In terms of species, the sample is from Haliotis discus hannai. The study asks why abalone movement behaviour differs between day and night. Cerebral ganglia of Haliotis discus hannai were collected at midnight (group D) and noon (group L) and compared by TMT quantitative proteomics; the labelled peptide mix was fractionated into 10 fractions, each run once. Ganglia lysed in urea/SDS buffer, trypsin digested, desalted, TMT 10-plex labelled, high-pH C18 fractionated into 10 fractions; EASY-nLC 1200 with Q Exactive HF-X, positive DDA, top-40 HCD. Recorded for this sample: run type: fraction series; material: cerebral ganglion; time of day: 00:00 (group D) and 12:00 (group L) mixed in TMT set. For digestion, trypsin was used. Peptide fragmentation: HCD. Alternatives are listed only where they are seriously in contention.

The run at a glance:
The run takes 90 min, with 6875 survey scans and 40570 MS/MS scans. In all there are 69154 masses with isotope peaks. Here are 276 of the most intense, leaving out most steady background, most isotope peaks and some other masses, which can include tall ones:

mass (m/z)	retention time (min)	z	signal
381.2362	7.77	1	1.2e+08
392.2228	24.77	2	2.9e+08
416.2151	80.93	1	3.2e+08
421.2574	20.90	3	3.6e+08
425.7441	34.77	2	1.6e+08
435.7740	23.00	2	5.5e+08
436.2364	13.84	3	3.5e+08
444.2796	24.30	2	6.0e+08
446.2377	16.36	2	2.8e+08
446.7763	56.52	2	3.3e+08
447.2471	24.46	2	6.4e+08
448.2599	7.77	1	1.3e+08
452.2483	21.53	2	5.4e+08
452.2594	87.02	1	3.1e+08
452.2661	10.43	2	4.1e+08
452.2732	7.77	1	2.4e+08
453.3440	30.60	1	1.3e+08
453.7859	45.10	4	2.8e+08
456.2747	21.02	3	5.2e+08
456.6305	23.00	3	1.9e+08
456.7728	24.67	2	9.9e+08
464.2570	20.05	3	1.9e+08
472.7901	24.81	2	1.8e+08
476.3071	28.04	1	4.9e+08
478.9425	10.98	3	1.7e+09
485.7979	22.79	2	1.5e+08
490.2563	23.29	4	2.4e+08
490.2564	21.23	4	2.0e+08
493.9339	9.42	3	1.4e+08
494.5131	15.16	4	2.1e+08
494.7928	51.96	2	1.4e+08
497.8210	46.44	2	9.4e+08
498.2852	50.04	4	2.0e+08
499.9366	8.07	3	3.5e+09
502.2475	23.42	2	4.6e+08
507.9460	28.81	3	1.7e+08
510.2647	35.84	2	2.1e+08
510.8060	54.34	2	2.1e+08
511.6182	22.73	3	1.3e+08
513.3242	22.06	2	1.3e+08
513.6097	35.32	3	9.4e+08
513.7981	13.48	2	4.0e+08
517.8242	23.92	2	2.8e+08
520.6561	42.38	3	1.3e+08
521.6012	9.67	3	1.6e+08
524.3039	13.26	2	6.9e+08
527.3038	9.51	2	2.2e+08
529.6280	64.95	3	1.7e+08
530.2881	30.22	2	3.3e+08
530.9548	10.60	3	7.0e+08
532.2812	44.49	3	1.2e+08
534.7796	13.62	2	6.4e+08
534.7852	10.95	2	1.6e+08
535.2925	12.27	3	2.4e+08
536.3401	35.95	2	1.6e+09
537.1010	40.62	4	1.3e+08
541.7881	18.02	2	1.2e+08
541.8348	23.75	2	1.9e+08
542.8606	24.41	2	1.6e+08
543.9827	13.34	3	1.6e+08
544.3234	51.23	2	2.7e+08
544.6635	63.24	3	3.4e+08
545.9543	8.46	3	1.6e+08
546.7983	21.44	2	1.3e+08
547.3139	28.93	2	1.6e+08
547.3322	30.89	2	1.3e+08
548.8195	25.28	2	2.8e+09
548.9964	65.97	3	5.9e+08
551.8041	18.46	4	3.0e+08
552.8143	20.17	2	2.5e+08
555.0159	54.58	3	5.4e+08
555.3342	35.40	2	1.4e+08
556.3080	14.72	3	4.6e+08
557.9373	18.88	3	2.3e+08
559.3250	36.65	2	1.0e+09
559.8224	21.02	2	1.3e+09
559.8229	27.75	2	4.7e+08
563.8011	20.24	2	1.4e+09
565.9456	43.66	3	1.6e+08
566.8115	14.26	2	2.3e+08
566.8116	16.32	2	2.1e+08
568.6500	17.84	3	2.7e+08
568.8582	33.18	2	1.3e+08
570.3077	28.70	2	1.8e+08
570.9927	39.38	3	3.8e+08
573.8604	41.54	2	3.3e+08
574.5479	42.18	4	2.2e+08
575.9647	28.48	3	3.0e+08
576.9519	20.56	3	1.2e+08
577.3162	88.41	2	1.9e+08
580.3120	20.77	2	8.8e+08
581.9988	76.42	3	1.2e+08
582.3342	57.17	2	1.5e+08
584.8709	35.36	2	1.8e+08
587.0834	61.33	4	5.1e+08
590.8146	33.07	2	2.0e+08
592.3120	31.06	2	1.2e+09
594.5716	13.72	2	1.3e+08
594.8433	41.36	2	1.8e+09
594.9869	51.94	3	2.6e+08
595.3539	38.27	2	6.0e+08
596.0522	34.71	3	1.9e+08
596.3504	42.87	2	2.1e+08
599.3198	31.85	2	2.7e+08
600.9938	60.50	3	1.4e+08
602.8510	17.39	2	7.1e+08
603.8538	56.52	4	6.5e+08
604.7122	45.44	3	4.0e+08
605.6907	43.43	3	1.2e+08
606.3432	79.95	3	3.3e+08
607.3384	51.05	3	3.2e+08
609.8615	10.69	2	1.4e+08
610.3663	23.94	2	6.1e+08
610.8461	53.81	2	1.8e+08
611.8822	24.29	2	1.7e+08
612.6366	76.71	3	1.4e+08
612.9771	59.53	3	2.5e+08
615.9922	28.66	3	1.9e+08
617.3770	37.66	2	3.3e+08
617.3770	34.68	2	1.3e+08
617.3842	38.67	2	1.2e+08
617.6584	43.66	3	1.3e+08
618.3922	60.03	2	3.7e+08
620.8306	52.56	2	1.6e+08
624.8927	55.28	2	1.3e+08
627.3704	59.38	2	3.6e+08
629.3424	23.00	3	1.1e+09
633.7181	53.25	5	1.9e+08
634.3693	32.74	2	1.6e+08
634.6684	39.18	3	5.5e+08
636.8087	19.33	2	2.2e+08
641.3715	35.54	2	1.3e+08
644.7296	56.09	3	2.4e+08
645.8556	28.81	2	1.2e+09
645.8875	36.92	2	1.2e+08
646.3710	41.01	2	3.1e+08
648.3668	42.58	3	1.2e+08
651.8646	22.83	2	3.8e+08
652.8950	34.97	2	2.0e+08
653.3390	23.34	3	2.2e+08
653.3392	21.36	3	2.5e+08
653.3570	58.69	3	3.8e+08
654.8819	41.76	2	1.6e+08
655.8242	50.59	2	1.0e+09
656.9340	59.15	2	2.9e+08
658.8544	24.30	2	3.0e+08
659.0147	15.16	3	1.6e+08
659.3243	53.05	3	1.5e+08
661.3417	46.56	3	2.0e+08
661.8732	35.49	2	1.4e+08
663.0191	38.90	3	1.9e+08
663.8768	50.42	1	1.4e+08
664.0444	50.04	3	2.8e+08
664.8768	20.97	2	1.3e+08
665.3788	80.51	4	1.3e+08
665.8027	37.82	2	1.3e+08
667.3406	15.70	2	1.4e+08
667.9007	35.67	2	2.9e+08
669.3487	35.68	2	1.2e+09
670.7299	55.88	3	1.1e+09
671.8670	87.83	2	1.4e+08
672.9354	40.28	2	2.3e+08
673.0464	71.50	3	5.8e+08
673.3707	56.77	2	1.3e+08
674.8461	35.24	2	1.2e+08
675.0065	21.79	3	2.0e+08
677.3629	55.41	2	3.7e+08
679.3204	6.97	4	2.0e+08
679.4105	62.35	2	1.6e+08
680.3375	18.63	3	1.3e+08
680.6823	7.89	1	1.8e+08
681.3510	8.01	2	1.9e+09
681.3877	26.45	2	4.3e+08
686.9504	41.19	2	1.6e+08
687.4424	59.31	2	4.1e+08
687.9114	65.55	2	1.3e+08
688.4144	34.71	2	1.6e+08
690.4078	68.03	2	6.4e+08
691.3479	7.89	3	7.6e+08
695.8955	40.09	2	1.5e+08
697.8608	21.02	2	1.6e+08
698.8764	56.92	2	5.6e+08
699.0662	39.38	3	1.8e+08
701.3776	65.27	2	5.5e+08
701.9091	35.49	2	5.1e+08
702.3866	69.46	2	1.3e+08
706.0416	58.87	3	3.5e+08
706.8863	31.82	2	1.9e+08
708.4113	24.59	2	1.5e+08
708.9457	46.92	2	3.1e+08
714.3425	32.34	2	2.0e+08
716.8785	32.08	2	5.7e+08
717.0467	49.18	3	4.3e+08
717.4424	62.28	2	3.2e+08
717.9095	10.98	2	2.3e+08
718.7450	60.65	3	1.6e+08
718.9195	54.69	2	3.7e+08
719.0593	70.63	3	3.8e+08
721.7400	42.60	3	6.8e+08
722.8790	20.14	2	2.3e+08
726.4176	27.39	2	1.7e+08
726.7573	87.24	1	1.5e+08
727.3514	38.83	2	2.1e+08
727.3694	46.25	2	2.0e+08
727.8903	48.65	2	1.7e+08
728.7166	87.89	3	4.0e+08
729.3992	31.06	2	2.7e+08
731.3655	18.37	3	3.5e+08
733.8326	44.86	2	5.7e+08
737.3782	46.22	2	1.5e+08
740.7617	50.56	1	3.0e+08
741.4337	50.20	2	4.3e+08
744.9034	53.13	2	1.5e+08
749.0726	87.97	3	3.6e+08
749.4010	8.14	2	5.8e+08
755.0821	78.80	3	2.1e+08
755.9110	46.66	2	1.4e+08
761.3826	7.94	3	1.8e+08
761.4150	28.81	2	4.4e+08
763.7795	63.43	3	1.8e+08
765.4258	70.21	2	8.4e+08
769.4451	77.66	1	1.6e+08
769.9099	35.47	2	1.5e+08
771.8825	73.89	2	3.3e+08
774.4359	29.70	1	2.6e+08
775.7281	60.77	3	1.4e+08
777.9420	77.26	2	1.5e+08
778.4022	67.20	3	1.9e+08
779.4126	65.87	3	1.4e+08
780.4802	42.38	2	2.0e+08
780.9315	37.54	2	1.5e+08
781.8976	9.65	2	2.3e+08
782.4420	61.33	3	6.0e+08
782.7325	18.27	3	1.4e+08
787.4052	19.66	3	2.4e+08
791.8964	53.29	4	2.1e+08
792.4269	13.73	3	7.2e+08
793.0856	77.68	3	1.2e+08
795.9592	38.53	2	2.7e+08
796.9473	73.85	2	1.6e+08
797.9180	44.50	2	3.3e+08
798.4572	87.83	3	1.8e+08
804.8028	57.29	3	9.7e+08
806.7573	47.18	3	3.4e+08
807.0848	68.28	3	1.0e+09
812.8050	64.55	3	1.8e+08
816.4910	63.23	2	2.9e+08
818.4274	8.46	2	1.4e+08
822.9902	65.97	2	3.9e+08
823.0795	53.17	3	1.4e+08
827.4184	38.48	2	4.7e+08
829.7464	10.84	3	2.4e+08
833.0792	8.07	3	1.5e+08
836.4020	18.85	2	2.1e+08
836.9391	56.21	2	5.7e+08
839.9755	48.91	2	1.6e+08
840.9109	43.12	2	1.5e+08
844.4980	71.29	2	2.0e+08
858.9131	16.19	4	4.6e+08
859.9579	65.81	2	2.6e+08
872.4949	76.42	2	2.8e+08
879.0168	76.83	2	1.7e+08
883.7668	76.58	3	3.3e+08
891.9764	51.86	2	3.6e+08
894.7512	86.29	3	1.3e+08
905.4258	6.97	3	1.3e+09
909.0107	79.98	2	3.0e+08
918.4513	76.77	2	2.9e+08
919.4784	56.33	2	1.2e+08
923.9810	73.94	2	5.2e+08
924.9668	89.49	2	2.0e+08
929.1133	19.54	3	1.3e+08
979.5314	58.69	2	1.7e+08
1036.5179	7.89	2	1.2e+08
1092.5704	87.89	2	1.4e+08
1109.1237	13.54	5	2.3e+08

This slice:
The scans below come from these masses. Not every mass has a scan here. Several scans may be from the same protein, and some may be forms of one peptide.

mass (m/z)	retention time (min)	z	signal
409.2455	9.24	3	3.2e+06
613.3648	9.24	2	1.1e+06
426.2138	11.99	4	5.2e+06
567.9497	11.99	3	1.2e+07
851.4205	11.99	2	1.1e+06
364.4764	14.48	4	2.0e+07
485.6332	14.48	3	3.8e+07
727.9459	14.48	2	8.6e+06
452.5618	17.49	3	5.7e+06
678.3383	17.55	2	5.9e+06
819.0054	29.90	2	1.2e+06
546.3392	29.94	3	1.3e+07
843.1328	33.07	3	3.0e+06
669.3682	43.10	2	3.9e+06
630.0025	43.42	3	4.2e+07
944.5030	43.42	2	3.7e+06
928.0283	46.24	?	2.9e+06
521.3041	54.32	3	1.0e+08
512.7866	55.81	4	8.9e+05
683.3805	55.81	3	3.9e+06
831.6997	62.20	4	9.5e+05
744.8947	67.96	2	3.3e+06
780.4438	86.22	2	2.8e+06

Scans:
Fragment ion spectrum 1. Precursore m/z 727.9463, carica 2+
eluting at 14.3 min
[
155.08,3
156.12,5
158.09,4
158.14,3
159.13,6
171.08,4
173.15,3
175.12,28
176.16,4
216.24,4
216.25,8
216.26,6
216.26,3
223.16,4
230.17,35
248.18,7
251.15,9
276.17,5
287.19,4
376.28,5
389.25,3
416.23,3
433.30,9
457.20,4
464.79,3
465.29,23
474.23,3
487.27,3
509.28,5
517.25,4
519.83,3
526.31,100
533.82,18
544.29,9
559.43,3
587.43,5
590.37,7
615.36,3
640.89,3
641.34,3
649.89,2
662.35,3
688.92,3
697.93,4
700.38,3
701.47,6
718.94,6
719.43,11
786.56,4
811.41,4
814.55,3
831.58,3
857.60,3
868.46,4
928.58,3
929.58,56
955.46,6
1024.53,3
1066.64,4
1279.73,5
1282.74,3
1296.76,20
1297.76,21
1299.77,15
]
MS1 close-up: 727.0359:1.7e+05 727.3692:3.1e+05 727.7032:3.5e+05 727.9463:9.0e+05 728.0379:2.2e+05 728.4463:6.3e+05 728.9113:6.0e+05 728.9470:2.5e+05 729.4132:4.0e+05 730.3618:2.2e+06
Interpretation: (+229.16)-K(+229.16)DINHLTR, probable
From: Hemocyanin type 2 (A0A7R6MNQ8, Haliotis discus)
Annotated peaks: y4 at 526.31, b4 at 929.58, intact tag at 230.17, y1 at 175.12, b4²⁺ at 465.29, b5²⁺ at 533.82, precursor-NH3²⁺ at 719.43, int(HL) at 251.15, b6²⁺ at 590.37, precursor-H2O²⁺ at 718.94, y4-NH3 at 509.28, b1 at 587.43, y2 at 276.17, int(HL-CO) at 223.16, y1-NH3 at 158.09, y7 at 868.46, b5 at 1066.64, a1 at 559.43, b7²⁺ at 640.89, y3 at 389.25

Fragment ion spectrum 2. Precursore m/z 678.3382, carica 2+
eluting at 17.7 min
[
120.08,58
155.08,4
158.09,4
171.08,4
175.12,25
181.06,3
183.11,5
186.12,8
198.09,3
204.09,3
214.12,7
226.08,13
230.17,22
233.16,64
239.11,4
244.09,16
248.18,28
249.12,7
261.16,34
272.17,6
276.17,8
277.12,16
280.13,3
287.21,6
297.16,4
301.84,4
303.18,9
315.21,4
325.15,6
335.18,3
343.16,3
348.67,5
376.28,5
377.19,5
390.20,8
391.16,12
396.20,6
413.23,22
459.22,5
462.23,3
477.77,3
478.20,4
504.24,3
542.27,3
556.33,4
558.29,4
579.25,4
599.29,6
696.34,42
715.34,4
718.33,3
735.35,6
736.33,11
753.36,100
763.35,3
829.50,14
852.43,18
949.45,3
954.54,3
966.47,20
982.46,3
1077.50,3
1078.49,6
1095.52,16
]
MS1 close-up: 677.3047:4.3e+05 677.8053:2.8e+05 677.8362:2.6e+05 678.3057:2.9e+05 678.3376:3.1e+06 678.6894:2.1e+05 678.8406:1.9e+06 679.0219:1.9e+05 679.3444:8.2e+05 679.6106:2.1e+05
Interpretation: LFENVGPGEHTR, confident
From: Hemocyanin type 2 (A0A7R6MNQ8, Haliotis discus)
Annotated peaks: y7 at 753.36, a2 at 233.16, imm F at 120.08, y6 at 696.34, b2 at 261.16, y1 at 175.12, y3 at 413.23, y9 at 966.47, y8 at 852.43, int(FE) at 277.12, int(EN) at 244.09, y10 at 1095.52, int(EN-H2O) at 226.08, int(FEN) at 391.16, y7-NH3 at 736.33, int(NV-CO) at 186.12, y2 at 276.17, b3 at 390.20, int(FE-CO) at 249.12, int(NV) at 214.12, y10-NH3 at 1078.49, y5 at 599.29, y7-H2O at 735.35, y3-NH3 at 396.20, int(ENV-H2O) at 325.15, y6²⁺ at 348.67, y7²⁺ at 377.19, y1-NH3 at 158.09, int(HT) at 239.11, int(GP) at 155.08, y9-NH3 at 949.45, y10-H2O at 1077.50, int(ENV) at 343.16, y4 at 542.27, b4 at 504.24

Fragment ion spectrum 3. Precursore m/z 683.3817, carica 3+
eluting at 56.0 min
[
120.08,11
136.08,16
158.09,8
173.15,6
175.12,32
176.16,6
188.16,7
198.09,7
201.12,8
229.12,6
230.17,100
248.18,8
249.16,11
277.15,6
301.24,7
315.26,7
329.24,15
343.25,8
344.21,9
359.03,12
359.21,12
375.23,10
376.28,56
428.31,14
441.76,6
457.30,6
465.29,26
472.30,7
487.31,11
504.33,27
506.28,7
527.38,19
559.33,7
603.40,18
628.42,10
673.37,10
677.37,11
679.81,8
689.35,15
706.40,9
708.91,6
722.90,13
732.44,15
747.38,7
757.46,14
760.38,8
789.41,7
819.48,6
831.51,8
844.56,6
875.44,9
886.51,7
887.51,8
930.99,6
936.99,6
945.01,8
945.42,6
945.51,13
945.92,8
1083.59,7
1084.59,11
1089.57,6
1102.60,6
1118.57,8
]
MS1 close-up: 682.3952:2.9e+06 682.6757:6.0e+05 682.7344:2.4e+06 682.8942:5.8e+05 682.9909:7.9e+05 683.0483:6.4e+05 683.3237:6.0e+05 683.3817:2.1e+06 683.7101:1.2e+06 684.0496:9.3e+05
Interpretation: (+229.16)-NLK(+229.16)DLSEGEVESLR picked at isotope +1, probable
From: Hemocyanin type 2 (A0A7R6MNQ8, Haliotis discus)
Annotated peaks: intact tag at 230.17, y1 at 175.12, b4²⁺ at 465.29, b9²⁺ at 722.90, precursor-NH3³⁺ at 677.37, y3 at 375.23, b1 at 344.21, y10 at 1118.57, y1-NH3 at 158.09, y7 at 789.41, b2 at 457.30

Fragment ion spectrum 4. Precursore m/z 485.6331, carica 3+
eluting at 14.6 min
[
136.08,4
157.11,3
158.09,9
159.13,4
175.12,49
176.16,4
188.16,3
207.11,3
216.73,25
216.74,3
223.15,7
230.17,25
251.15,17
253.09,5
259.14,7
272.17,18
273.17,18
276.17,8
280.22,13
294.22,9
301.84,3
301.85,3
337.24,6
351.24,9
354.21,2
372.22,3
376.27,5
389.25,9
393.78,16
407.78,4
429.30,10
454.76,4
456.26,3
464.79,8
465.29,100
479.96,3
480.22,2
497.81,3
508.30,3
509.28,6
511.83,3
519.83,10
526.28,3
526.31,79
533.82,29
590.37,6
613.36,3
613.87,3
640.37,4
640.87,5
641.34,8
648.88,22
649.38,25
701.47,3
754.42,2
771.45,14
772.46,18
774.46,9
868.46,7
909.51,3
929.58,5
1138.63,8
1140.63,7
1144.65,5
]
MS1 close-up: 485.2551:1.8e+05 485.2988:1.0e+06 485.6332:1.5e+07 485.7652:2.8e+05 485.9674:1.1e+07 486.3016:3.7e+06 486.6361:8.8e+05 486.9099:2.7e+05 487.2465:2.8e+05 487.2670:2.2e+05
Same neutral mass as scan 1, in a different charge state and at about the same time. The peaks in common include scan 1's b4²⁺, b5²⁺, b6²⁺, y1, y2, y3, y4 and y7.
Interpretation: (+229.16)-K(+229.16)DINHLTR, confident
From: Hemocyanin type 2 (A0A7R6MNQ8, Haliotis discus)
Annotated peaks: b4²⁺ at 465.29, y4 at 526.31, y1 at 175.12, b5²⁺ at 533.82, intact tag at 230.17, int(HL) at 251.15, b1²⁺ at 294.22, y3 at 389.25, y1-NH3 at 158.09, y2 at 276.17, y2-NH3 at 259.14, y7 at 868.46, int(HL-CO) at 223.15, b6²⁺ at 590.37, y4-NH3 at 509.28, b4 at 929.58, y3-NH3 at 372.22, y4-H2O at 508.30, y1-H2O at 157.11, precursor-NH3³⁺ at 479.96, int(DINH) at 480.22

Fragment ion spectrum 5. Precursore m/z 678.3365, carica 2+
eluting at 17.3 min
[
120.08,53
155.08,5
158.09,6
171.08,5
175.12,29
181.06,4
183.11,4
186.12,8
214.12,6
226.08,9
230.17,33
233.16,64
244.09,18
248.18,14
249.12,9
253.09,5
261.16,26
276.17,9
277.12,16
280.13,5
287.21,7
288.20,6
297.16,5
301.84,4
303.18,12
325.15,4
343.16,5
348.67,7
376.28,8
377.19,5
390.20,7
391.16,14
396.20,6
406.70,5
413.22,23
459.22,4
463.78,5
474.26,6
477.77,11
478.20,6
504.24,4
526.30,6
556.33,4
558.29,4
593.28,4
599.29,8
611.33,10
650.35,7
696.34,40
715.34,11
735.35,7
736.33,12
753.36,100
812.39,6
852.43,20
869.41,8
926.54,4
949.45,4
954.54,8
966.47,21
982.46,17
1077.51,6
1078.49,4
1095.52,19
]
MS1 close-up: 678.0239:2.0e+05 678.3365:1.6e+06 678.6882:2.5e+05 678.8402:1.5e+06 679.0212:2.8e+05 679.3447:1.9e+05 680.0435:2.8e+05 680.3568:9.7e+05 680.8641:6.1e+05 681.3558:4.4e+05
The same precursor as scan 2 and at about the same time. Shared peaks include scan 2's y5, y6, y6²⁺, y7, y7²⁺, y8, y9 and y10.
Interpretation: LFENVGPGEHTR, confident
From: Hemocyanin type 2 (A0A7R6MNQ8, Haliotis discus)
Annotated peaks: y7 at 753.36, a2 at 233.16, imm F at 120.08, y6 at 696.34, y1 at 175.12, b2 at 261.16, y3 at 413.22, y9 at 966.47, y8 at 852.43, y10 at 1095.52, int(EN) at 244.09, int(FE) at 277.12, int(FEN) at 391.16, y7-NH3 at 736.33, int(EN-H2O) at 226.08, y2 at 276.17, int(FE-CO) at 249.12, int(NV-CO) at 186.12, y5 at 599.29, y7-H2O at 735.35, y6²⁺ at 348.67, b3 at 390.20, y3-NH3 at 396.20, y1-NH3 at 158.09, y10-H2O at 1077.51, int(NV) at 214.12, int(GP) at 155.08, int(ENV) at 343.16, y7²⁺ at 377.19, y9-NH3 at 949.45, y10-NH3 at 1078.49, int(ENV-H2O) at 325.15, b4 at 504.24

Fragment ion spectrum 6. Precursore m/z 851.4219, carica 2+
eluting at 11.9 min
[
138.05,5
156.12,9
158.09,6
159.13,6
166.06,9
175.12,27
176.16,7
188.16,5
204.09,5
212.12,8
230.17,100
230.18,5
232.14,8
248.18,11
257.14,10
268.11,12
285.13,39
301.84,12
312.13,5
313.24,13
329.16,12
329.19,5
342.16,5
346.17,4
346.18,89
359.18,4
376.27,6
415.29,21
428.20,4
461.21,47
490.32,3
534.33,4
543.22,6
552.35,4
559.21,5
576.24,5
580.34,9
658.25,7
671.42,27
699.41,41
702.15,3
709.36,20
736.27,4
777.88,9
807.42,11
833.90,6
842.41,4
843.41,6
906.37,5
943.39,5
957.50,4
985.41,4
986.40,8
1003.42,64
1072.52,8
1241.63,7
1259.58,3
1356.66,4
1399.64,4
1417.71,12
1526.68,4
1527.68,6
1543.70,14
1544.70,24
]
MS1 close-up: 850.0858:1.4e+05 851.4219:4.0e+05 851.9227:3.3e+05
Interpretation: FHGK(+229.16)PGLC(+57.02)DDNGR, confident
From: Hemocyanin type 2 (A0A7R6MNQ8, Haliotis discus)
Annotated peaks: intact tag at 230.17, y3 at 346.18, y9 at 1003.42, y4 at 461.21, b4 at 699.41, b2 at 285.13, y1 at 175.12, a4 at 671.42, int(GK(+229.16)) at 415.29, y11²⁺ at 709.36, y11 at 1417.71, y3-NH3 at 329.16, a2 at 257.14, y12²⁺ at 777.88, y9-NH3 at 986.40, y2 at 232.14, int(PGLC(+57.02)DD) at 658.25, b9 at 1241.63, y1-NH3 at 158.09, int(PGLC(+57.02)D) at 543.22, b3 at 342.16, y5-NH3 at 559.21, y5 at 576.24, y8 at 906.37, y6 at 736.27, int(PGLC(+57.02)) at 428.20, b10 at 1356.66, precursor-H2O²⁺ at 842.41, y9-H2O at 985.41, int(HGK(+229.16)) at 552.35

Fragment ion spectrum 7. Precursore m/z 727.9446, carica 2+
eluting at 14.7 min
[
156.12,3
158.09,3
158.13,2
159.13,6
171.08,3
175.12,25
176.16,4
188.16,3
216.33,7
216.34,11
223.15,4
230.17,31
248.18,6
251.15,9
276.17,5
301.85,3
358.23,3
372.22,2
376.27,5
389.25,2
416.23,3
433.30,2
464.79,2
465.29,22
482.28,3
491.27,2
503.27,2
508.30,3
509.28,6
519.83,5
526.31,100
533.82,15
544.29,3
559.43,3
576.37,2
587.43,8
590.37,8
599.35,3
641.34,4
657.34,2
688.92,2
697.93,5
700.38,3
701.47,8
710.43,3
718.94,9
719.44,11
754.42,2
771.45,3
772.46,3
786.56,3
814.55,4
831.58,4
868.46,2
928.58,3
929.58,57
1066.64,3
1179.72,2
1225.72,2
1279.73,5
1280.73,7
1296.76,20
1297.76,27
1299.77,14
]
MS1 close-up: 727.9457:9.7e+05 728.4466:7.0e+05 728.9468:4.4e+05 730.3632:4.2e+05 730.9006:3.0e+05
Same neutral mass as scan 4, at another charge and at about the same time. Shared peaks include that scan's b4²⁺, b5²⁺, b6²⁺, y1, y2, y3, y4 and y7.
Interpretation: (+229.16)-K(+229.16)DINHLTR, probable
From: Hemocyanin type 2 (A0A7R6MNQ8, Haliotis discus)
Annotated peaks: y4 at 526.31, b4 at 929.58, intact tag at 230.17, y1 at 175.12, b4²⁺ at 465.29, b5²⁺ at 533.82, precursor-NH3²⁺ at 719.44, int(HL) at 251.15, precursor-H2O²⁺ at 718.94, b1 at 587.43, b6²⁺ at 590.37, y4-NH3 at 509.28, y2 at 276.17, int(HL-CO) at 223.15, b5 at 1066.64, y1-NH3 at 158.09, y4-H2O at 508.30, a1 at 559.43, y3 at 389.25, b6 at 1179.72, y7 at 868.46, y3-NH3 at 372.22

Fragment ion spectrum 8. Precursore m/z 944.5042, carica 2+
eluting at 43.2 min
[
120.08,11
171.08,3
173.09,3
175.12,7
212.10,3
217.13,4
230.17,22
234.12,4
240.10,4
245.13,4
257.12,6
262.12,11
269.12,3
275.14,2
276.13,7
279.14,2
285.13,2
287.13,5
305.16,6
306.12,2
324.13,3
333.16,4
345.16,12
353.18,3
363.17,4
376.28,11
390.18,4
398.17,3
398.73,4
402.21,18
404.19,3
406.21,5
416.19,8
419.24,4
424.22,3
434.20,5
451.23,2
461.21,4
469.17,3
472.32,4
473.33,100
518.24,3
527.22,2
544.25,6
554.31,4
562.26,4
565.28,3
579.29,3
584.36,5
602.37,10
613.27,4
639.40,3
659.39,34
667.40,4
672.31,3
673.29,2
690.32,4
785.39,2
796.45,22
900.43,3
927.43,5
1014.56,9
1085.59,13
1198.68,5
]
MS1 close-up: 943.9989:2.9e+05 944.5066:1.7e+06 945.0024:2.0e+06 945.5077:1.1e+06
Interpretation: TAGGFQQIAAFHGEPK(+229.16), confident
From: Hemocyanin type 2 (A0A7R6MNQ8, Haliotis discus)
Annotated peaks: y2 at 473.33, y4 at 659.39, intact tag at 230.17, y5 at 796.45, y8 at 1085.59, y1 at 376.28, int(GGF) at 262.12, imm F at 120.08, y3 at 602.37, y7 at 1014.56, b5-H2O at 416.19, int(FQ) at 276.13, int(QQ) at 257.12, b6-H2O at 544.25, y3-H2O at 584.36, a5 at 406.21, b5 at 434.20, y9 at 1198.68, b4 at 287.13, int(GGFQ) at 390.18, b6 at 562.26, int(GFQQ) at 461.21, b7 at 690.32, int(GFQ) at 333.16, b3-H2O at 212.10, int(HGE) at 324.13, b7-H2O at 672.31, int(FQQ) at 404.19, b2 at 173.09, b4-H2O at 269.12, int(FH) at 285.13, b7-NH3 at 673.29, b8-H2O at 785.39, int(HGE-H2O) at 306.12

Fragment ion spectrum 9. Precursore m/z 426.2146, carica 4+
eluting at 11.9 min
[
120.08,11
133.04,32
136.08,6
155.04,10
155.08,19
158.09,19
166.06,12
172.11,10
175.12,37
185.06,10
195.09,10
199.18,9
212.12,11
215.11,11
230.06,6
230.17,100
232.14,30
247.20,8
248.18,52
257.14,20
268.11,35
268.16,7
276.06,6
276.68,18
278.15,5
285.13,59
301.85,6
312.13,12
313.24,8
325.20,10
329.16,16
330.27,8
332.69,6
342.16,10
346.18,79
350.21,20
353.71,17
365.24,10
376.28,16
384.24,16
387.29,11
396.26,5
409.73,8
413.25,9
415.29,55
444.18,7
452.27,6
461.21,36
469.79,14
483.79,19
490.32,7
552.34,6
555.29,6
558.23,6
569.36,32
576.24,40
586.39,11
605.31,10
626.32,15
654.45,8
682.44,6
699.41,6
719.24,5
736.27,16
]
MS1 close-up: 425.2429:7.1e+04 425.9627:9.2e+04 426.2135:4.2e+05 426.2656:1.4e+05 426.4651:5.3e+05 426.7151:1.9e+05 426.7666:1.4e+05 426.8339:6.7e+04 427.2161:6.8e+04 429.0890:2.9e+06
Same neutral mass as scan 6, in a different charge state and at about the same time. Recurring here: that scan's b3, b4, y1, y2, y3, y4, y5 and y6.
Interpretation: FHGK(+229.16)PGLC(+57.02)DDNGR, confident
From: Hemocyanin type 2 (A0A7R6MNQ8, Haliotis discus)
Annotated peaks: intact tag at 230.17, y3 at 346.18, b2 at 285.13, y5 at 576.24, y1 at 175.12, y4 at 461.21, imm C(cam) at 133.04, int(GK(+229.16)PG) at 569.36, y2 at 232.14, a2 at 257.14, b4²⁺ at 350.21, b7²⁺ at 483.79, y1-NH3 at 158.09, y6 at 736.27, y3-NH3 at 329.16, imm F at 120.08, y2-NH3 at 215.11, b3 at 342.16, int(PGL) at 268.16, y4-NH3 at 444.18, b4 at 699.41, y5-H2O at 558.23, b8-NH3²⁺ at 555.29, int(HGK(+229.16)) at 552.34, y6-NH3 at 719.24

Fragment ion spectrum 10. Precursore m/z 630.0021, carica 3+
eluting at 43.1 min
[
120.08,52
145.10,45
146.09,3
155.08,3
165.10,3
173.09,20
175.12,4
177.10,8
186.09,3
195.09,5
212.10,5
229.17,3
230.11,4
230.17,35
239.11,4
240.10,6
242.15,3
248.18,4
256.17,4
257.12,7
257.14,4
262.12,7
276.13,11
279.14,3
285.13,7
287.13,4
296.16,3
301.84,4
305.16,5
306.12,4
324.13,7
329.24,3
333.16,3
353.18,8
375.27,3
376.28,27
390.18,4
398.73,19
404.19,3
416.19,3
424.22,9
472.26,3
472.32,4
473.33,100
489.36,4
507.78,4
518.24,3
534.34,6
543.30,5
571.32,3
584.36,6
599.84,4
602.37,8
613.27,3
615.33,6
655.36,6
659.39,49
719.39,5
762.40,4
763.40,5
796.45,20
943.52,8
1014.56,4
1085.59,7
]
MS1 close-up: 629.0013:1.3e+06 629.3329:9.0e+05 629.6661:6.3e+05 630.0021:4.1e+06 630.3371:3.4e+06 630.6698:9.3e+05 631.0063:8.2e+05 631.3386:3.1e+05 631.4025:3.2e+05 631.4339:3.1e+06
The same neutral mass as scan 8, in a different charge state and at about the same time. The peaks in common include scan 8's b4, y1, y2, y3, y4, y5, y7 and y8.
Interpretation: TAGGFQQIAAFHGEPK(+229.16), confident
From: Hemocyanin type 2 (A0A7R6MNQ8, Haliotis discus)
Annotated peaks: y2 at 473.33, imm F at 120.08, y4 at 659.39, a2 at 145.10, intact tag at 230.17, y1 at 376.28, y5 at 796.45, b2 at 173.09, y5²⁺ at 398.73, int(FQ) at 276.13, y6 at 943.52, y3 at 602.37, int(FH) at 285.13, int(QQ) at 257.12, int(GGF) at 262.12, y8 at 1085.59, int(HGE) at 324.13, y10-NH3²⁺ at 655.36, y3-H2O at 584.36, y8²⁺ at 543.30, int(HG) at 195.09, b3-H2O at 212.10, y11-NH3²⁺ at 719.39, b3 at 230.11, int(GGFQ) at 390.18, b4 at 287.13, int(HGE-H2O) at 306.12, int(FH-CO) at 257.14, int(IAA) at 256.17, y7²⁺ at 507.78, y9²⁺ at 599.84, y7 at 1014.56, b5-H2O at 416.19, int(FQQ) at 404.19, int(AGG) at 186.09, int(GFQ) at 333.16, y6²⁺ at 472.26, int(QI) at 242.15, b2-H2O at 155.08

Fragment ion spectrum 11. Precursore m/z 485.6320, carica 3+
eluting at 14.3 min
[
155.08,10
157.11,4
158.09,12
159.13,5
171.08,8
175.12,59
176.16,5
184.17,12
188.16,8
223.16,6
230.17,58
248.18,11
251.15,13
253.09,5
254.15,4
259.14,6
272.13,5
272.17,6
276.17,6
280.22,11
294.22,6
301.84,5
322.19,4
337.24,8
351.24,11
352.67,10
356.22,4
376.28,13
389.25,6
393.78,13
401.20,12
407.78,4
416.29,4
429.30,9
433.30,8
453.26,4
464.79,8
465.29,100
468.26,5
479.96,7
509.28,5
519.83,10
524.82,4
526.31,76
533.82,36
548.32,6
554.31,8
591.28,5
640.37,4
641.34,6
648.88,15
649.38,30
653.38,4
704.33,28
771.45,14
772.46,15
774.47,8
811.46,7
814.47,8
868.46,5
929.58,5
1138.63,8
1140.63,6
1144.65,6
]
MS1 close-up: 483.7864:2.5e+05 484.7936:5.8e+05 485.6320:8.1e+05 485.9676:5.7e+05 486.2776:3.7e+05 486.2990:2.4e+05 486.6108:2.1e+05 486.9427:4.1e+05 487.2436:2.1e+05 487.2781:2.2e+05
Same neutral mass as scan 7, at another charge and at about the same time. Recurring here: that scan's b4, b4²⁺, b5²⁺, y1, y2, y3, y4 and y7.
Interpretation: (+229.16)-K(+229.16)DINHLTR, probable
From: Hemocyanin type 2 (A0A7R6MNQ8, Haliotis discus)
Annotated peaks: b4²⁺ at 465.29, y4 at 526.31, y1 at 175.12, intact tag at 230.17, b5²⁺ at 533.82, int(HL) at 251.15, y1-NH3 at 158.09, precursor-NH3³⁺ at 479.96, y2 at 276.17, y2-NH3 at 259.14, b1²⁺ at 294.22, int(HL-CO) at 223.16, y3 at 389.25, b4 at 929.58, y7 at 868.46, y4-NH3 at 509.28, y1-H2O at 157.11, b5-H2O²⁺ at 524.82

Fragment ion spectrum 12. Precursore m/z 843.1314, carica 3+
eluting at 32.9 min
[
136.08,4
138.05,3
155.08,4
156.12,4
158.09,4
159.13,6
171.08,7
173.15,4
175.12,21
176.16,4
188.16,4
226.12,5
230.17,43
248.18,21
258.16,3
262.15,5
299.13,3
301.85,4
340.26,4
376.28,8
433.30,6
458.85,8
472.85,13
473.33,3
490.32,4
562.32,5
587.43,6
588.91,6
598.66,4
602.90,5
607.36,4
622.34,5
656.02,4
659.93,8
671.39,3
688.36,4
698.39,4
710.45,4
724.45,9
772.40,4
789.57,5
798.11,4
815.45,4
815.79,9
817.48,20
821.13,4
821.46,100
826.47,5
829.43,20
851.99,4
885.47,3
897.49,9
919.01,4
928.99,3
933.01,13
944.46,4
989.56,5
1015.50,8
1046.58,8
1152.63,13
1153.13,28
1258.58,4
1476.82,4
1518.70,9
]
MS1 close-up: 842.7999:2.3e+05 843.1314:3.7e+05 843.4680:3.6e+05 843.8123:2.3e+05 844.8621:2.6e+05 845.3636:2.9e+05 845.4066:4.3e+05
Interpretation: (+229.16)-K(+229.16)K(+229.16)PYNEADC(+57.02)AINLM(+15.99)R picked at isotope +1, confident
From: Hemocyanin type 2 (A0A7R6MNQ8, Haliotis discus)
Annotated peaks: precursor-CH4SO³⁺ at 821.46, intact tag at 230.17, y1 at 175.12, b8²⁺ at 817.48, y7-CH4SO at 829.43, b10²⁺ at 933.01, b2²⁺ at 472.85, y13-CH4SO at 1518.70, b6²⁺ at 724.45, b9²⁺ at 897.49, b5²⁺ at 659.93, y9-CH4SO at 1015.50, b12²⁺ at 1046.58, b1 at 587.43, b11²⁺ at 989.56, b4²⁺ at 602.90, y11-CH4SO at 1258.58, y8-CH4SO at 944.46, y1-NH3 at 158.09, imm Y at 136.08, y2-CH4SO at 258.16

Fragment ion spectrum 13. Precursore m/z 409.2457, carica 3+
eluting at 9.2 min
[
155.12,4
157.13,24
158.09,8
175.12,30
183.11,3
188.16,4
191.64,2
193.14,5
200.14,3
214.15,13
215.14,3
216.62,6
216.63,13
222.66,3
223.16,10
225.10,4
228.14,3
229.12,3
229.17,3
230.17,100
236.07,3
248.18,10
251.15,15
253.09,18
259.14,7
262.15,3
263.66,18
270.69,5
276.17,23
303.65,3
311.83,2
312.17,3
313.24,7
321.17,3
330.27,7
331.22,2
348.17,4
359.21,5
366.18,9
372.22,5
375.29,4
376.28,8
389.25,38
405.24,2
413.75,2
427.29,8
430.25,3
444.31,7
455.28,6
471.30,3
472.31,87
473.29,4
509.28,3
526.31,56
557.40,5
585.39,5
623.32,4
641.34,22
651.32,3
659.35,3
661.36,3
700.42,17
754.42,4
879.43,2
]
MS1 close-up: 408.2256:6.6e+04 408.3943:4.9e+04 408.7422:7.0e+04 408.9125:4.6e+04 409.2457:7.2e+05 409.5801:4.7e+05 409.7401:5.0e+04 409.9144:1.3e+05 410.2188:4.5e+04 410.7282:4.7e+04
Against scan 11, the neutral mass is about 229.16 Da lighter. Recurring here: scan 11's y1, y2, y3 and y4. Shifted by that mass: that scan's b4 to 700.42.
Interpretation: (+229.16)-KDINHLTR, possible; K(+229.16)DINHLTR, unlikely
Localization is not certain.
From: Hemocyanin type 2 (A0A7R6MNQ8, Haliotis discus)
Annotated peaks under the best match: intact tag at 230.17, y4 at 526.31, y3 at 389.25, y1 at 175.12, y2 at 276.17, y4²⁺ at 263.66, b4 at 700.42, y1-NH3 at 158.09, y2-NH3 at 259.14, a1 at 330.27, b2-H2O at 455.28, y3-NH3 at 372.22, b2 at 473.29, y5-NH3 at 623.32, y4-NH3 at 509.28, y5-NH3²⁺ at 312.17, b2-H2O²⁺ at 228.14

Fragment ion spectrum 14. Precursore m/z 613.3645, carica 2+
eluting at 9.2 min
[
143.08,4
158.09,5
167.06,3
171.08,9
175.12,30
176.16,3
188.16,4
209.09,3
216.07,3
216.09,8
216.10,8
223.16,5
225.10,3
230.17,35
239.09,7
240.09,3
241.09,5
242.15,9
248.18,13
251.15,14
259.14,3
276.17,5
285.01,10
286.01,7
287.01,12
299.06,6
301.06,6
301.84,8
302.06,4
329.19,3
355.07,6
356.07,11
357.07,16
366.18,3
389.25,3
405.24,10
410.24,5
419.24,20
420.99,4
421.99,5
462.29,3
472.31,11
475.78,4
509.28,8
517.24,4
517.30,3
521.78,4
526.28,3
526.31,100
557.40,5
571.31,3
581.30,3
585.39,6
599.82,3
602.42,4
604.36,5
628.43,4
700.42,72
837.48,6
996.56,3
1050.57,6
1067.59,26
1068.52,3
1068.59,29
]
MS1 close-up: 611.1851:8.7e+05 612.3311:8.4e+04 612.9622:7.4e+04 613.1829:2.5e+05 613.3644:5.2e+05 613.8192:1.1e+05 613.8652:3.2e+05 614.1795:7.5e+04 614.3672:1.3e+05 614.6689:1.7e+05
Interpretation: (+229.16)-KDINHLTR, unlikely; K(+229.16)DINHLTR, unlikely
Localization is not certain.
From: Hemocyanin type 2 (A0A7R6MNQ8, Haliotis discus), if the peptide is right
Annotated peaks under the best match: y4 at 526.31, b4 at 700.42, intact tag at 230.17, y1 at 175.12, b5²⁺ at 419.24, int(HL) at 251.15, y4-NH3 at 509.28, b5 at 837.48, y1-NH3 at 158.09, y2 at 276.17, precursor-H2O²⁺ at 604.36, int(HL-CO) at 223.16, b5-H2O²⁺ at 410.24, b6²⁺ at 475.78, y2-NH3 at 259.14, y3 at 389.25, b7-H2O²⁺ at 517.30

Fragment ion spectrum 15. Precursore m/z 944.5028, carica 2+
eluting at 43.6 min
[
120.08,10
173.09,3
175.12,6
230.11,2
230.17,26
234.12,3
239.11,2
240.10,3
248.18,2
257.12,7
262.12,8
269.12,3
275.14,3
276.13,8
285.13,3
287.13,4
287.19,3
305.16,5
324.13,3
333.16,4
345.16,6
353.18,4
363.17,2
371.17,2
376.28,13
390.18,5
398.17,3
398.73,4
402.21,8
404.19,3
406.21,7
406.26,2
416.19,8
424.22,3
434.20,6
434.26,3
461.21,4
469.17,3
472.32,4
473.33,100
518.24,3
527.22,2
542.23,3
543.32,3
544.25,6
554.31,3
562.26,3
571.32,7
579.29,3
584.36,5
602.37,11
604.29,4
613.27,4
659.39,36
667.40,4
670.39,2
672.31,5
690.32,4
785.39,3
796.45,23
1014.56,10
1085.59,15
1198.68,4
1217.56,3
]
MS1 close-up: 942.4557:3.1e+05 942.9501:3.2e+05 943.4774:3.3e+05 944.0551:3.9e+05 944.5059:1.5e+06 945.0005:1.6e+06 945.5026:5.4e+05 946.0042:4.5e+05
The same precursor as scan 8 and at about the same time. Recurring here: that scan's y1, y2, y3, y4, y5, y7, y8 and y9.
Interpretation: TAGGFQQIAAFHGEPK(+229.16), confident
From: Hemocyanin type 2 (A0A7R6MNQ8, Haliotis discus)
Annotated peaks: y2 at 473.33, y4 at 659.39, intact tag at 230.17, y5 at 796.45, y8 at 1085.59, y1 at 376.28, y3 at 602.37, y7 at 1014.56, imm F at 120.08, b5-H2O at 416.19, int(FQ) at 276.13, int(GGF) at 262.12, a5 at 406.21, int(QQ) at 257.12, b6-H2O at 544.25, b5 at 434.20, y3-H2O at 584.36, b7-H2O at 672.31, int(GGFQ) at 390.18, b4 at 287.13, b7 at 690.32, y9 at 1198.68, int(GFQQ) at 461.21, int(GFQ) at 333.16, b6 at 562.26, int(FH) at 285.13, int(HGE) at 324.13, b2 at 173.09, b8-H2O at 785.39, int(FQQ) at 404.19, b4-H2O at 269.12, b3 at 230.11

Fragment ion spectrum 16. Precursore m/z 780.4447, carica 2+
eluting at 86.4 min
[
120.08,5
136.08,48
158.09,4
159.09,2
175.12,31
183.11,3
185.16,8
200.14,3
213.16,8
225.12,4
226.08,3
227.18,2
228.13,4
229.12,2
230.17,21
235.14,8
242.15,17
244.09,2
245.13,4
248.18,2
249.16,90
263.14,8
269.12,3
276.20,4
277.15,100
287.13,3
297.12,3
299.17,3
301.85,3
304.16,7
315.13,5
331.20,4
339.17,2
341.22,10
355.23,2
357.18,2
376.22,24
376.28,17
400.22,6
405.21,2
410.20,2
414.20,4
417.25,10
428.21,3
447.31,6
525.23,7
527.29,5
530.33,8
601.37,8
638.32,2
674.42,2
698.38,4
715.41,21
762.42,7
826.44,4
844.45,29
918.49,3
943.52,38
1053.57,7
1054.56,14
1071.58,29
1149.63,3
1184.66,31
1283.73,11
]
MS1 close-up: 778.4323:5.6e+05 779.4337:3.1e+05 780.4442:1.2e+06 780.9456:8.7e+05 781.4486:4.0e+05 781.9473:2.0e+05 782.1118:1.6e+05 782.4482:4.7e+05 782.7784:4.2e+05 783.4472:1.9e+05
Interpretation: LYVLQVENALLER, confident
From: Hemocyanin type 2 (A0A7R6MNQ8, Haliotis discus)
Annotated peaks: b2 at 277.15, a2 at 249.16, imm Y at 136.08, y8 at 943.52, y10 at 1184.66, y1 at 175.12, y9 at 1071.58, y7 at 844.45, b3 at 376.22, y6 at 715.41, int(LQ) at 242.15, y9-NH3 at 1054.56, y11 at 1283.73, int(VLQ) at 341.22, y3 at 417.25, int(VL-CO) at 185.16, y5 at 601.37, int(VL) at 213.16, int(YV) at 263.14, int(YV-CO) at 235.14, y4 at 530.33, y9-H2O at 1053.57, y2 at 304.16, y3-NH3 at 400.22, int(ENA) at 315.13, y9-H2O²⁺ at 527.29, int(VENA) at 414.20, y6-NH3 at 698.38, int(QV) at 228.13, y1-NH3 at 158.09, y7-H2O at 826.44, int(ENA-H2O) at 297.12, int(QV-CO) at 200.14, y2-NH3 at 287.13, int(NAL) at 299.17, int(ENAL) at 428.21, int(EN-H2O) at 226.08, int(EN) at 244.09, int(QVE) at 357.18, int(LL) at 227.18, int(VE) at 229.12, int(QVE-H2O) at 339.17

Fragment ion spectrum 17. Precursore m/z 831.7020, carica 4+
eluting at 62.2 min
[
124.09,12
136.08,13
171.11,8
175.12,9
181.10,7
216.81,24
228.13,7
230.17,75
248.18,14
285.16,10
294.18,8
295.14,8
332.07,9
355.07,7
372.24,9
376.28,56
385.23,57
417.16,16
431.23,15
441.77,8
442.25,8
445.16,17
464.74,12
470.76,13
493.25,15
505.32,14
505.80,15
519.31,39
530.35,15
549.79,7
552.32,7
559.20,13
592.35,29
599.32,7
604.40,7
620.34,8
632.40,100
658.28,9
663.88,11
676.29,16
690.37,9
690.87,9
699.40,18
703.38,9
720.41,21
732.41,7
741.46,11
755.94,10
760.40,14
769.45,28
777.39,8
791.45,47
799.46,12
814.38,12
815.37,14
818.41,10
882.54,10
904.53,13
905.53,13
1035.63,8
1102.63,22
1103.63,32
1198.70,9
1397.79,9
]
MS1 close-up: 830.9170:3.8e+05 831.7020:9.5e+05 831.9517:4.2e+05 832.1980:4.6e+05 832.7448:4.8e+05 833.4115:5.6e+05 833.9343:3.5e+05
Interpretation: (+229.16)-ISSM(+15.99)GLPSDLHGIDVAYSFHMSK(+229.16)K(+229.16), unlikely; (+229.16)-AM(+15.99)GELQSDK(+229.16)TAGGFQQIAAFHGEPK(+229.16) picked at isotope +2, unlikely; (+229.16)-AMGELQSDK(+229.16)TAGGFQQIAAFHGEP(+15.99)K(+229.16) picked at isotope +2, unlikely
Annotated peaks under the best match: intact tag at 230.17, y1 at 376.28, imm Y at 136.08, b5-H2O at 703.38

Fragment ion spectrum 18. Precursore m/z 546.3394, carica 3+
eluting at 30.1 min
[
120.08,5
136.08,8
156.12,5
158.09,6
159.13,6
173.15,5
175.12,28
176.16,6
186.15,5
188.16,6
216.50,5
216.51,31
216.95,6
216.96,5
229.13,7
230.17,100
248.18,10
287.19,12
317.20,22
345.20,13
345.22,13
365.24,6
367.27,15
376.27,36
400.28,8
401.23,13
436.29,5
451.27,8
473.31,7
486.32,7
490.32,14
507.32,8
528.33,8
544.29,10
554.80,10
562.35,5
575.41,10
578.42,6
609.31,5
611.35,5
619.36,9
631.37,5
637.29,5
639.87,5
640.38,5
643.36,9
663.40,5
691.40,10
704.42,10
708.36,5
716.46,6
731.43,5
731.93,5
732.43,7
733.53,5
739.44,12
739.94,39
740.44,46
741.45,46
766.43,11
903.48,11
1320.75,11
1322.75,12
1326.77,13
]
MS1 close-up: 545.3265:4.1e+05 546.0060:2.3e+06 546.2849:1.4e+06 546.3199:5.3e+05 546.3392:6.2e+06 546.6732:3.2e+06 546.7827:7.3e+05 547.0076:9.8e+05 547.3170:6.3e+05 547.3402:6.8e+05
Interpretation: (+229.16)-GNIK(+229.16)FENK(+229.16), confident
From: Hemocyanin type 2 (A0A7R6MNQ8, Haliotis discus)
Annotated peaks: intact tag at 230.17, y1 at 376.27, y2 at 490.32, b2 at 401.23, b1 at 287.19, y4 at 766.43, y3 at 619.36, a3 at 486.32, y5²⁺ at 562.35, b7²⁺ at 631.37, b4²⁺ at 436.29, imm F at 120.08

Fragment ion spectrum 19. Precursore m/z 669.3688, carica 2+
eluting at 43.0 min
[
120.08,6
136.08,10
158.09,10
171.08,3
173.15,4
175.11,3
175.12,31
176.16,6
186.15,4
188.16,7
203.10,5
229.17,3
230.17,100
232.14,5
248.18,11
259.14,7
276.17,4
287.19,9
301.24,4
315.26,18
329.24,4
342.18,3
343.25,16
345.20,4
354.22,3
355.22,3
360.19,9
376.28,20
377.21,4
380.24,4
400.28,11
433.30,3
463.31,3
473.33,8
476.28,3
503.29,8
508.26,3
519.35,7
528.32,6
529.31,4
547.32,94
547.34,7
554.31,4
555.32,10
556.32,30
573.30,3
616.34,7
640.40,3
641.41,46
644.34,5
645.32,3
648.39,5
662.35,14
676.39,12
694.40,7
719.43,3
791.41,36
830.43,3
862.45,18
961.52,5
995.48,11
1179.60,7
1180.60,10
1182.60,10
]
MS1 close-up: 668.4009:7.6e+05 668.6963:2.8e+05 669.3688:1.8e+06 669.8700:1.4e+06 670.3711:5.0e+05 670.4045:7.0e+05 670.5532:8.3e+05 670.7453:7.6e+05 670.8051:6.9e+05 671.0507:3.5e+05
Interpretation: (+229.16)-IGFEN(+0.98)AVTTR, confident
From: Hemocyanin type 2 (A0A7R6MNQ8, Haliotis discus)
Annotated peaks: intact tag at 230.17, y5 at 547.32, b5 at 791.41, y1 at 175.12, a1 at 315.26, b6 at 862.45, b1 at 343.25, y6 at 662.35, b4 at 676.39, b2 at 400.28, y9 at 995.48, y1-NH3 at 158.09, y3-NH3 at 360.19, y2-NH3 at 259.14, b3 at 547.34, a3 at 519.35, imm F at 120.08, int(TT) at 203.10, b7 at 961.52, y6-H2O at 644.34, a4 at 648.39, y3 at 377.21, y5-H2O at 529.31, y2 at 276.17, y6-NH3 at 645.32, y4 at 476.28, int(TT-CO) at 175.11

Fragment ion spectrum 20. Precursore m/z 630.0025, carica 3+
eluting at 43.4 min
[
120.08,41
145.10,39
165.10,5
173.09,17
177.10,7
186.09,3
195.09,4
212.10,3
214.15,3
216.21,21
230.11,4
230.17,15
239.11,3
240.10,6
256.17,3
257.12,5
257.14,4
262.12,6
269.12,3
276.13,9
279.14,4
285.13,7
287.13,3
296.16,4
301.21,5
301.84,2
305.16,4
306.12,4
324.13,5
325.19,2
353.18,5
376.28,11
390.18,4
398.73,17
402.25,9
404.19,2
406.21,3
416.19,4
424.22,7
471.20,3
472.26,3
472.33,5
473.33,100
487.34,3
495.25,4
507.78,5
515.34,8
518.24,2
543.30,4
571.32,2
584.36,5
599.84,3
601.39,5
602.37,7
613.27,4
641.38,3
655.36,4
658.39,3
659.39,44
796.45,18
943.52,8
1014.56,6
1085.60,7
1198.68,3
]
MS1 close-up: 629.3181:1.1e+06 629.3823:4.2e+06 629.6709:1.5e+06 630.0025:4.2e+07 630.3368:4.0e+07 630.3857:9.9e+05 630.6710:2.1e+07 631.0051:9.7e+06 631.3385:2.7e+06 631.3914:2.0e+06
Same precursor as scan 10 and at about the same time. The peaks in common include scan 10's y5²⁺, y6, y6²⁺, y7, y7²⁺, y8, y8²⁺ and y9²⁺.
Interpretation: TAGGFQQIAAFHGEPK(+229.16), confident
From: Hemocyanin type 2 (A0A7R6MNQ8, Haliotis discus)
Annotated peaks: y2 at 473.33, y4 at 659.39, imm F at 120.08, a2 at 145.10, y5 at 796.45, b2 at 173.09, y5²⁺ at 398.73, intact tag at 230.17, y1 at 376.28, int(FQ) at 276.13, y6 at 943.52, y8 at 1085.60, int(FH) at 285.13, y3 at 602.37, int(GGF) at 262.12, y7 at 1014.56, int(HGE) at 324.13, y3-H2O at 584.36, int(QQ) at 257.12, y7²⁺ at 507.78, int(GGFQ) at 390.18, b3 at 230.11, int(HG) at 195.09, y10-NH3²⁺ at 655.36, y8²⁺ at 543.30, b5-H2O at 416.19, int(HGE-H2O) at 306.12, int(FH-CO) at 257.14, b4 at 287.13, y6²⁺ at 472.26, b4-H2O at 269.12, int(AGG) at 186.09, b3-H2O at 212.10, int(FHGE) at 471.20, y9²⁺ at 599.84, int(IAA) at 256.17, y4-H2O at 641.38, y9 at 1198.68, int(FQQ) at 404.19

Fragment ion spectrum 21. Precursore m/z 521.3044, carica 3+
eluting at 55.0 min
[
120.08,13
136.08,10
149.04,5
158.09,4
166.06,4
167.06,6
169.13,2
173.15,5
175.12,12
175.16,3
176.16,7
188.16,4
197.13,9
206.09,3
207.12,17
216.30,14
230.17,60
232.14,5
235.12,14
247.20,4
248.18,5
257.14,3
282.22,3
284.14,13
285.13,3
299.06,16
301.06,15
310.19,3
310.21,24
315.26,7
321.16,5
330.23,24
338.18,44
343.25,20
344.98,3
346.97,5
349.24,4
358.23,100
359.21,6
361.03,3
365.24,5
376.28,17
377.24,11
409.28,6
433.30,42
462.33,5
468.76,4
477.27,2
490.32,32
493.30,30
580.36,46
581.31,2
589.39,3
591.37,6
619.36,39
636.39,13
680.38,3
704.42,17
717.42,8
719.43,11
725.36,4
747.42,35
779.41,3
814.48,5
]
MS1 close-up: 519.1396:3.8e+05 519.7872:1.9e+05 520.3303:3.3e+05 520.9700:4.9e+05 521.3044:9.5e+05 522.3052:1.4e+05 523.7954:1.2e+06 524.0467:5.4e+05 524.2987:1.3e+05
Interpretation: (+229.16)-LFEQPHFGK(+229.16) picked at isotope +1, confident
From: Hemocyanin type 2 (A0A7R6MNQ8, Haliotis discus)
Annotated peaks: intact tag at 230.17, y3 at 580.36, y2 at 433.30, b3 at 619.36, b4 at 747.42, b2 at 490.32, b1 at 343.25, y1 at 376.28, imm F at 120.08, a4 at 719.43, y4 at 717.42, a1 at 315.26, a3 at 591.37, y4²⁺ at 359.21, y5 at 814.48, a2 at 462.33

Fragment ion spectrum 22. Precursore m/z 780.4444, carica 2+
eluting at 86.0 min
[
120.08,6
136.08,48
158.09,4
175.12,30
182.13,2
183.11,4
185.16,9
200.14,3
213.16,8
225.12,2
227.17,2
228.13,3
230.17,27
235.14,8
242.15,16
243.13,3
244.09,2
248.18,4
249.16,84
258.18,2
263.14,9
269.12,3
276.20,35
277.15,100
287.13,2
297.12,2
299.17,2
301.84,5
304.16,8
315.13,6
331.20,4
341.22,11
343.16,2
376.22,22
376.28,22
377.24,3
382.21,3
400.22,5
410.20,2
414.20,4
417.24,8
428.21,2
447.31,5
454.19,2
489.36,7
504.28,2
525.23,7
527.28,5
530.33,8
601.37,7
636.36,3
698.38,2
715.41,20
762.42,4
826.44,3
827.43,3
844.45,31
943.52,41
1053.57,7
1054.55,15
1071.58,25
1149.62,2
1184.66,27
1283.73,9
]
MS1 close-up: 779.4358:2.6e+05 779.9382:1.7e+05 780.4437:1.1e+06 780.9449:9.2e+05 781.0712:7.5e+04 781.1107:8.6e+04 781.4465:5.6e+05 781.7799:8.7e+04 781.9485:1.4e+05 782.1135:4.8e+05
The same precursor as scan 16 and at about the same time. Shared peaks include that scan's y4, y5, y6, y7, y8, y9, y10 and y11.
Interpretation: LYVLQVENALLER, confident
From: Hemocyanin type 2 (A0A7R6MNQ8, Haliotis discus)
Annotated peaks: b2 at 277.15, a2 at 249.16, imm Y at 136.08, y8 at 943.52, y7 at 844.45, y1 at 175.12, y10 at 1184.66, y9 at 1071.58, b3 at 376.22, y6 at 715.41, int(LQ) at 242.15, y9-NH3 at 1054.55, int(VLQ) at 341.22, int(VL-CO) at 185.16, int(YV) at 263.14, y11 at 1283.73, int(YV-CO) at 235.14, int(VL) at 213.16, y2 at 304.16, y3 at 417.24, y4 at 530.33, y9-H2O at 1053.57, y5 at 601.37, int(ENA) at 315.13, y3-NH3 at 400.22, y9-H2O²⁺ at 527.28, int(VENA) at 414.20, y1-NH3 at 158.09, y7-NH3 at 827.43, int(QV-CO) at 200.14, int(QV) at 228.13, y7-H2O at 826.44, int(LE) at 243.13, int(EN) at 244.09, int(YVLQ) at 504.28, y6-NH3 at 698.38, int(VEN) at 343.16, int(LE-H2O) at 225.12, int(NAL) at 299.17, y2-NH3 at 287.13, int(ENAL) at 428.21, int(LL) at 227.17, int(ENA-H2O) at 297.12

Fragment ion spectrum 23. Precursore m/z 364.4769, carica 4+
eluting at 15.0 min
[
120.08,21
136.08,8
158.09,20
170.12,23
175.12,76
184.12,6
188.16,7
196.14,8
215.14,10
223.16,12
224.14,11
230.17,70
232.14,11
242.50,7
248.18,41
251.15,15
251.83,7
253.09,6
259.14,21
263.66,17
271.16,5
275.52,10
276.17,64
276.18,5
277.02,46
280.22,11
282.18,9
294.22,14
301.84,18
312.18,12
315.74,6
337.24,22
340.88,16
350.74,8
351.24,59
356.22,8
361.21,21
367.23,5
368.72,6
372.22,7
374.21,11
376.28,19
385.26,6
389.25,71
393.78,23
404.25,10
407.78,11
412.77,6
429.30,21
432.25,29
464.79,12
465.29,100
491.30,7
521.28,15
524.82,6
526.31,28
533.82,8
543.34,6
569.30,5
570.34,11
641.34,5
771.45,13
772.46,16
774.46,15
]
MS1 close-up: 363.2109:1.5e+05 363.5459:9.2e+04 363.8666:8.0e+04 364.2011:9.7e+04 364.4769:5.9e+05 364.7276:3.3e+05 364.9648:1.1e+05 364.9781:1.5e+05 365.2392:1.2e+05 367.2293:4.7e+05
Same neutral mass as scan 1, at another charge. Shared peaks include scan 1's b4²⁺, b5²⁺, y1, y2, y3 and y4.
Interpretation: (+229.16)-K(+229.16)DINHLTR, probable
From: Hemocyanin type 2 (A0A7R6MNQ8, Haliotis discus)
Annotated peaks: b4²⁺ at 465.29, y1 at 175.12, y3 at 389.25, intact tag at 230.17, y2 at 276.17, y4 at 526.31, y2-NH3 at 259.14, y1-NH3 at 158.09, y4²⁺ at 263.66, b1²⁺ at 294.22, b5²⁺ at 533.82, b5³⁺ at 356.22, y3-NH3 at 372.22, b5-H2O²⁺ at 524.82

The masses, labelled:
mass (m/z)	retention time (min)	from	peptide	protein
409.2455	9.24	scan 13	(+229.16)-KDINHLTR (site uncertain)	Hemocyanin type 2 (A0A7R6MNQ8)
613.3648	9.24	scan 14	(+229.16)-KDINHLTR (only a guess)	Hemocyanin type 2 (A0A7R6MNQ8), if the peptide is right
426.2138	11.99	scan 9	FHGK(+229.16)PGLC(+57.02)DDNGR	Hemocyanin type 2 (A0A7R6MNQ8)
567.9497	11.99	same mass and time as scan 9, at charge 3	FHGK(+229.16)PGLC(+57.02)DDNGR	Hemocyanin type 2 (A0A7R6MNQ8)
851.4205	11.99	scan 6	FHGK(+229.16)PGLC(+57.02)DDNGR	Hemocyanin type 2 (A0A7R6MNQ8)
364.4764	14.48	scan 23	(+229.16)-K(+229.16)DINHLTR	Hemocyanin type 2 (A0A7R6MNQ8)
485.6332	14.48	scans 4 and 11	(+229.16)-K(+229.16)DINHLTR	Hemocyanin type 2 (A0A7R6MNQ8)
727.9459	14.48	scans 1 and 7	(+229.16)-K(+229.16)DINHLTR	Hemocyanin type 2 (A0A7R6MNQ8)
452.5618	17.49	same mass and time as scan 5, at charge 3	LFENVGPGEHTR	Hemocyanin type 2 (A0A7R6MNQ8)
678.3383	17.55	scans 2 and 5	LFENVGPGEHTR	Hemocyanin type 2 (A0A7R6MNQ8)
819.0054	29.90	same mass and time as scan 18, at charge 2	(+229.16)-GNIK(+229.16)FENK(+229.16)	Hemocyanin type 2 (A0A7R6MNQ8)
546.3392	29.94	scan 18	(+229.16)-GNIK(+229.16)FENK(+229.16)	Hemocyanin type 2 (A0A7R6MNQ8)
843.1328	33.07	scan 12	(+229.16)-K(+229.16)K(+229.16)PYNEADC(+57.02)AINLM(+15.99)R picked at isotope +1	Hemocyanin type 2 (A0A7R6MNQ8)
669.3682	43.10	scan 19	(+229.16)-IGFEN(+0.98)AVTTR	Hemocyanin type 2 (A0A7R6MNQ8)
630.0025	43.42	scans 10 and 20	TAGGFQQIAAFHGEPK(+229.16)	Hemocyanin type 2 (A0A7R6MNQ8)
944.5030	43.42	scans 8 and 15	TAGGFQQIAAFHGEPK(+229.16)	Hemocyanin type 2 (A0A7R6MNQ8)
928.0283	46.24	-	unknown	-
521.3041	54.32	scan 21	(+229.16)-LFEQPHFGK(+229.16) picked at isotope +1	Hemocyanin type 2 (A0A7R6MNQ8)
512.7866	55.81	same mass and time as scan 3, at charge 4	(+229.16)-NLK(+229.16)DLSEGEVESLR picked at isotope +1	Hemocyanin type 2 (A0A7R6MNQ8)
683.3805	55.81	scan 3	(+229.16)-NLK(+229.16)DLSEGEVESLR picked at isotope +1	Hemocyanin type 2 (A0A7R6MNQ8)
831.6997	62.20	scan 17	(+229.16)-ISSM(+15.99)GLPSDLHGIDVAYSFHMSK(+229.16)K(+229.16) (only a guess)	-
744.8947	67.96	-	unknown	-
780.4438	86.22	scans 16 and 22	LYVLQVENALLER	Hemocyanin type 2 (A0A7R6MNQ8)

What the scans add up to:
- Scans 1, 2, 3, 4, 5, 6, 7, 8, 9, 10, 11, 12, 13, 15, 16, 18, 19, 20, 21, 22 and 23: 10 peptides of Hemocyanin type 2 (A0A7R6MNQ8, Haliotis discus). These scans cover residues 105-112, 122-133, 405-412, 544-552, 842-857, 1239-1252, 1270-1282, 1300-1312, 1357-1366 and 1451-1465 of its 3426 residues. Scan 14 may belong here too.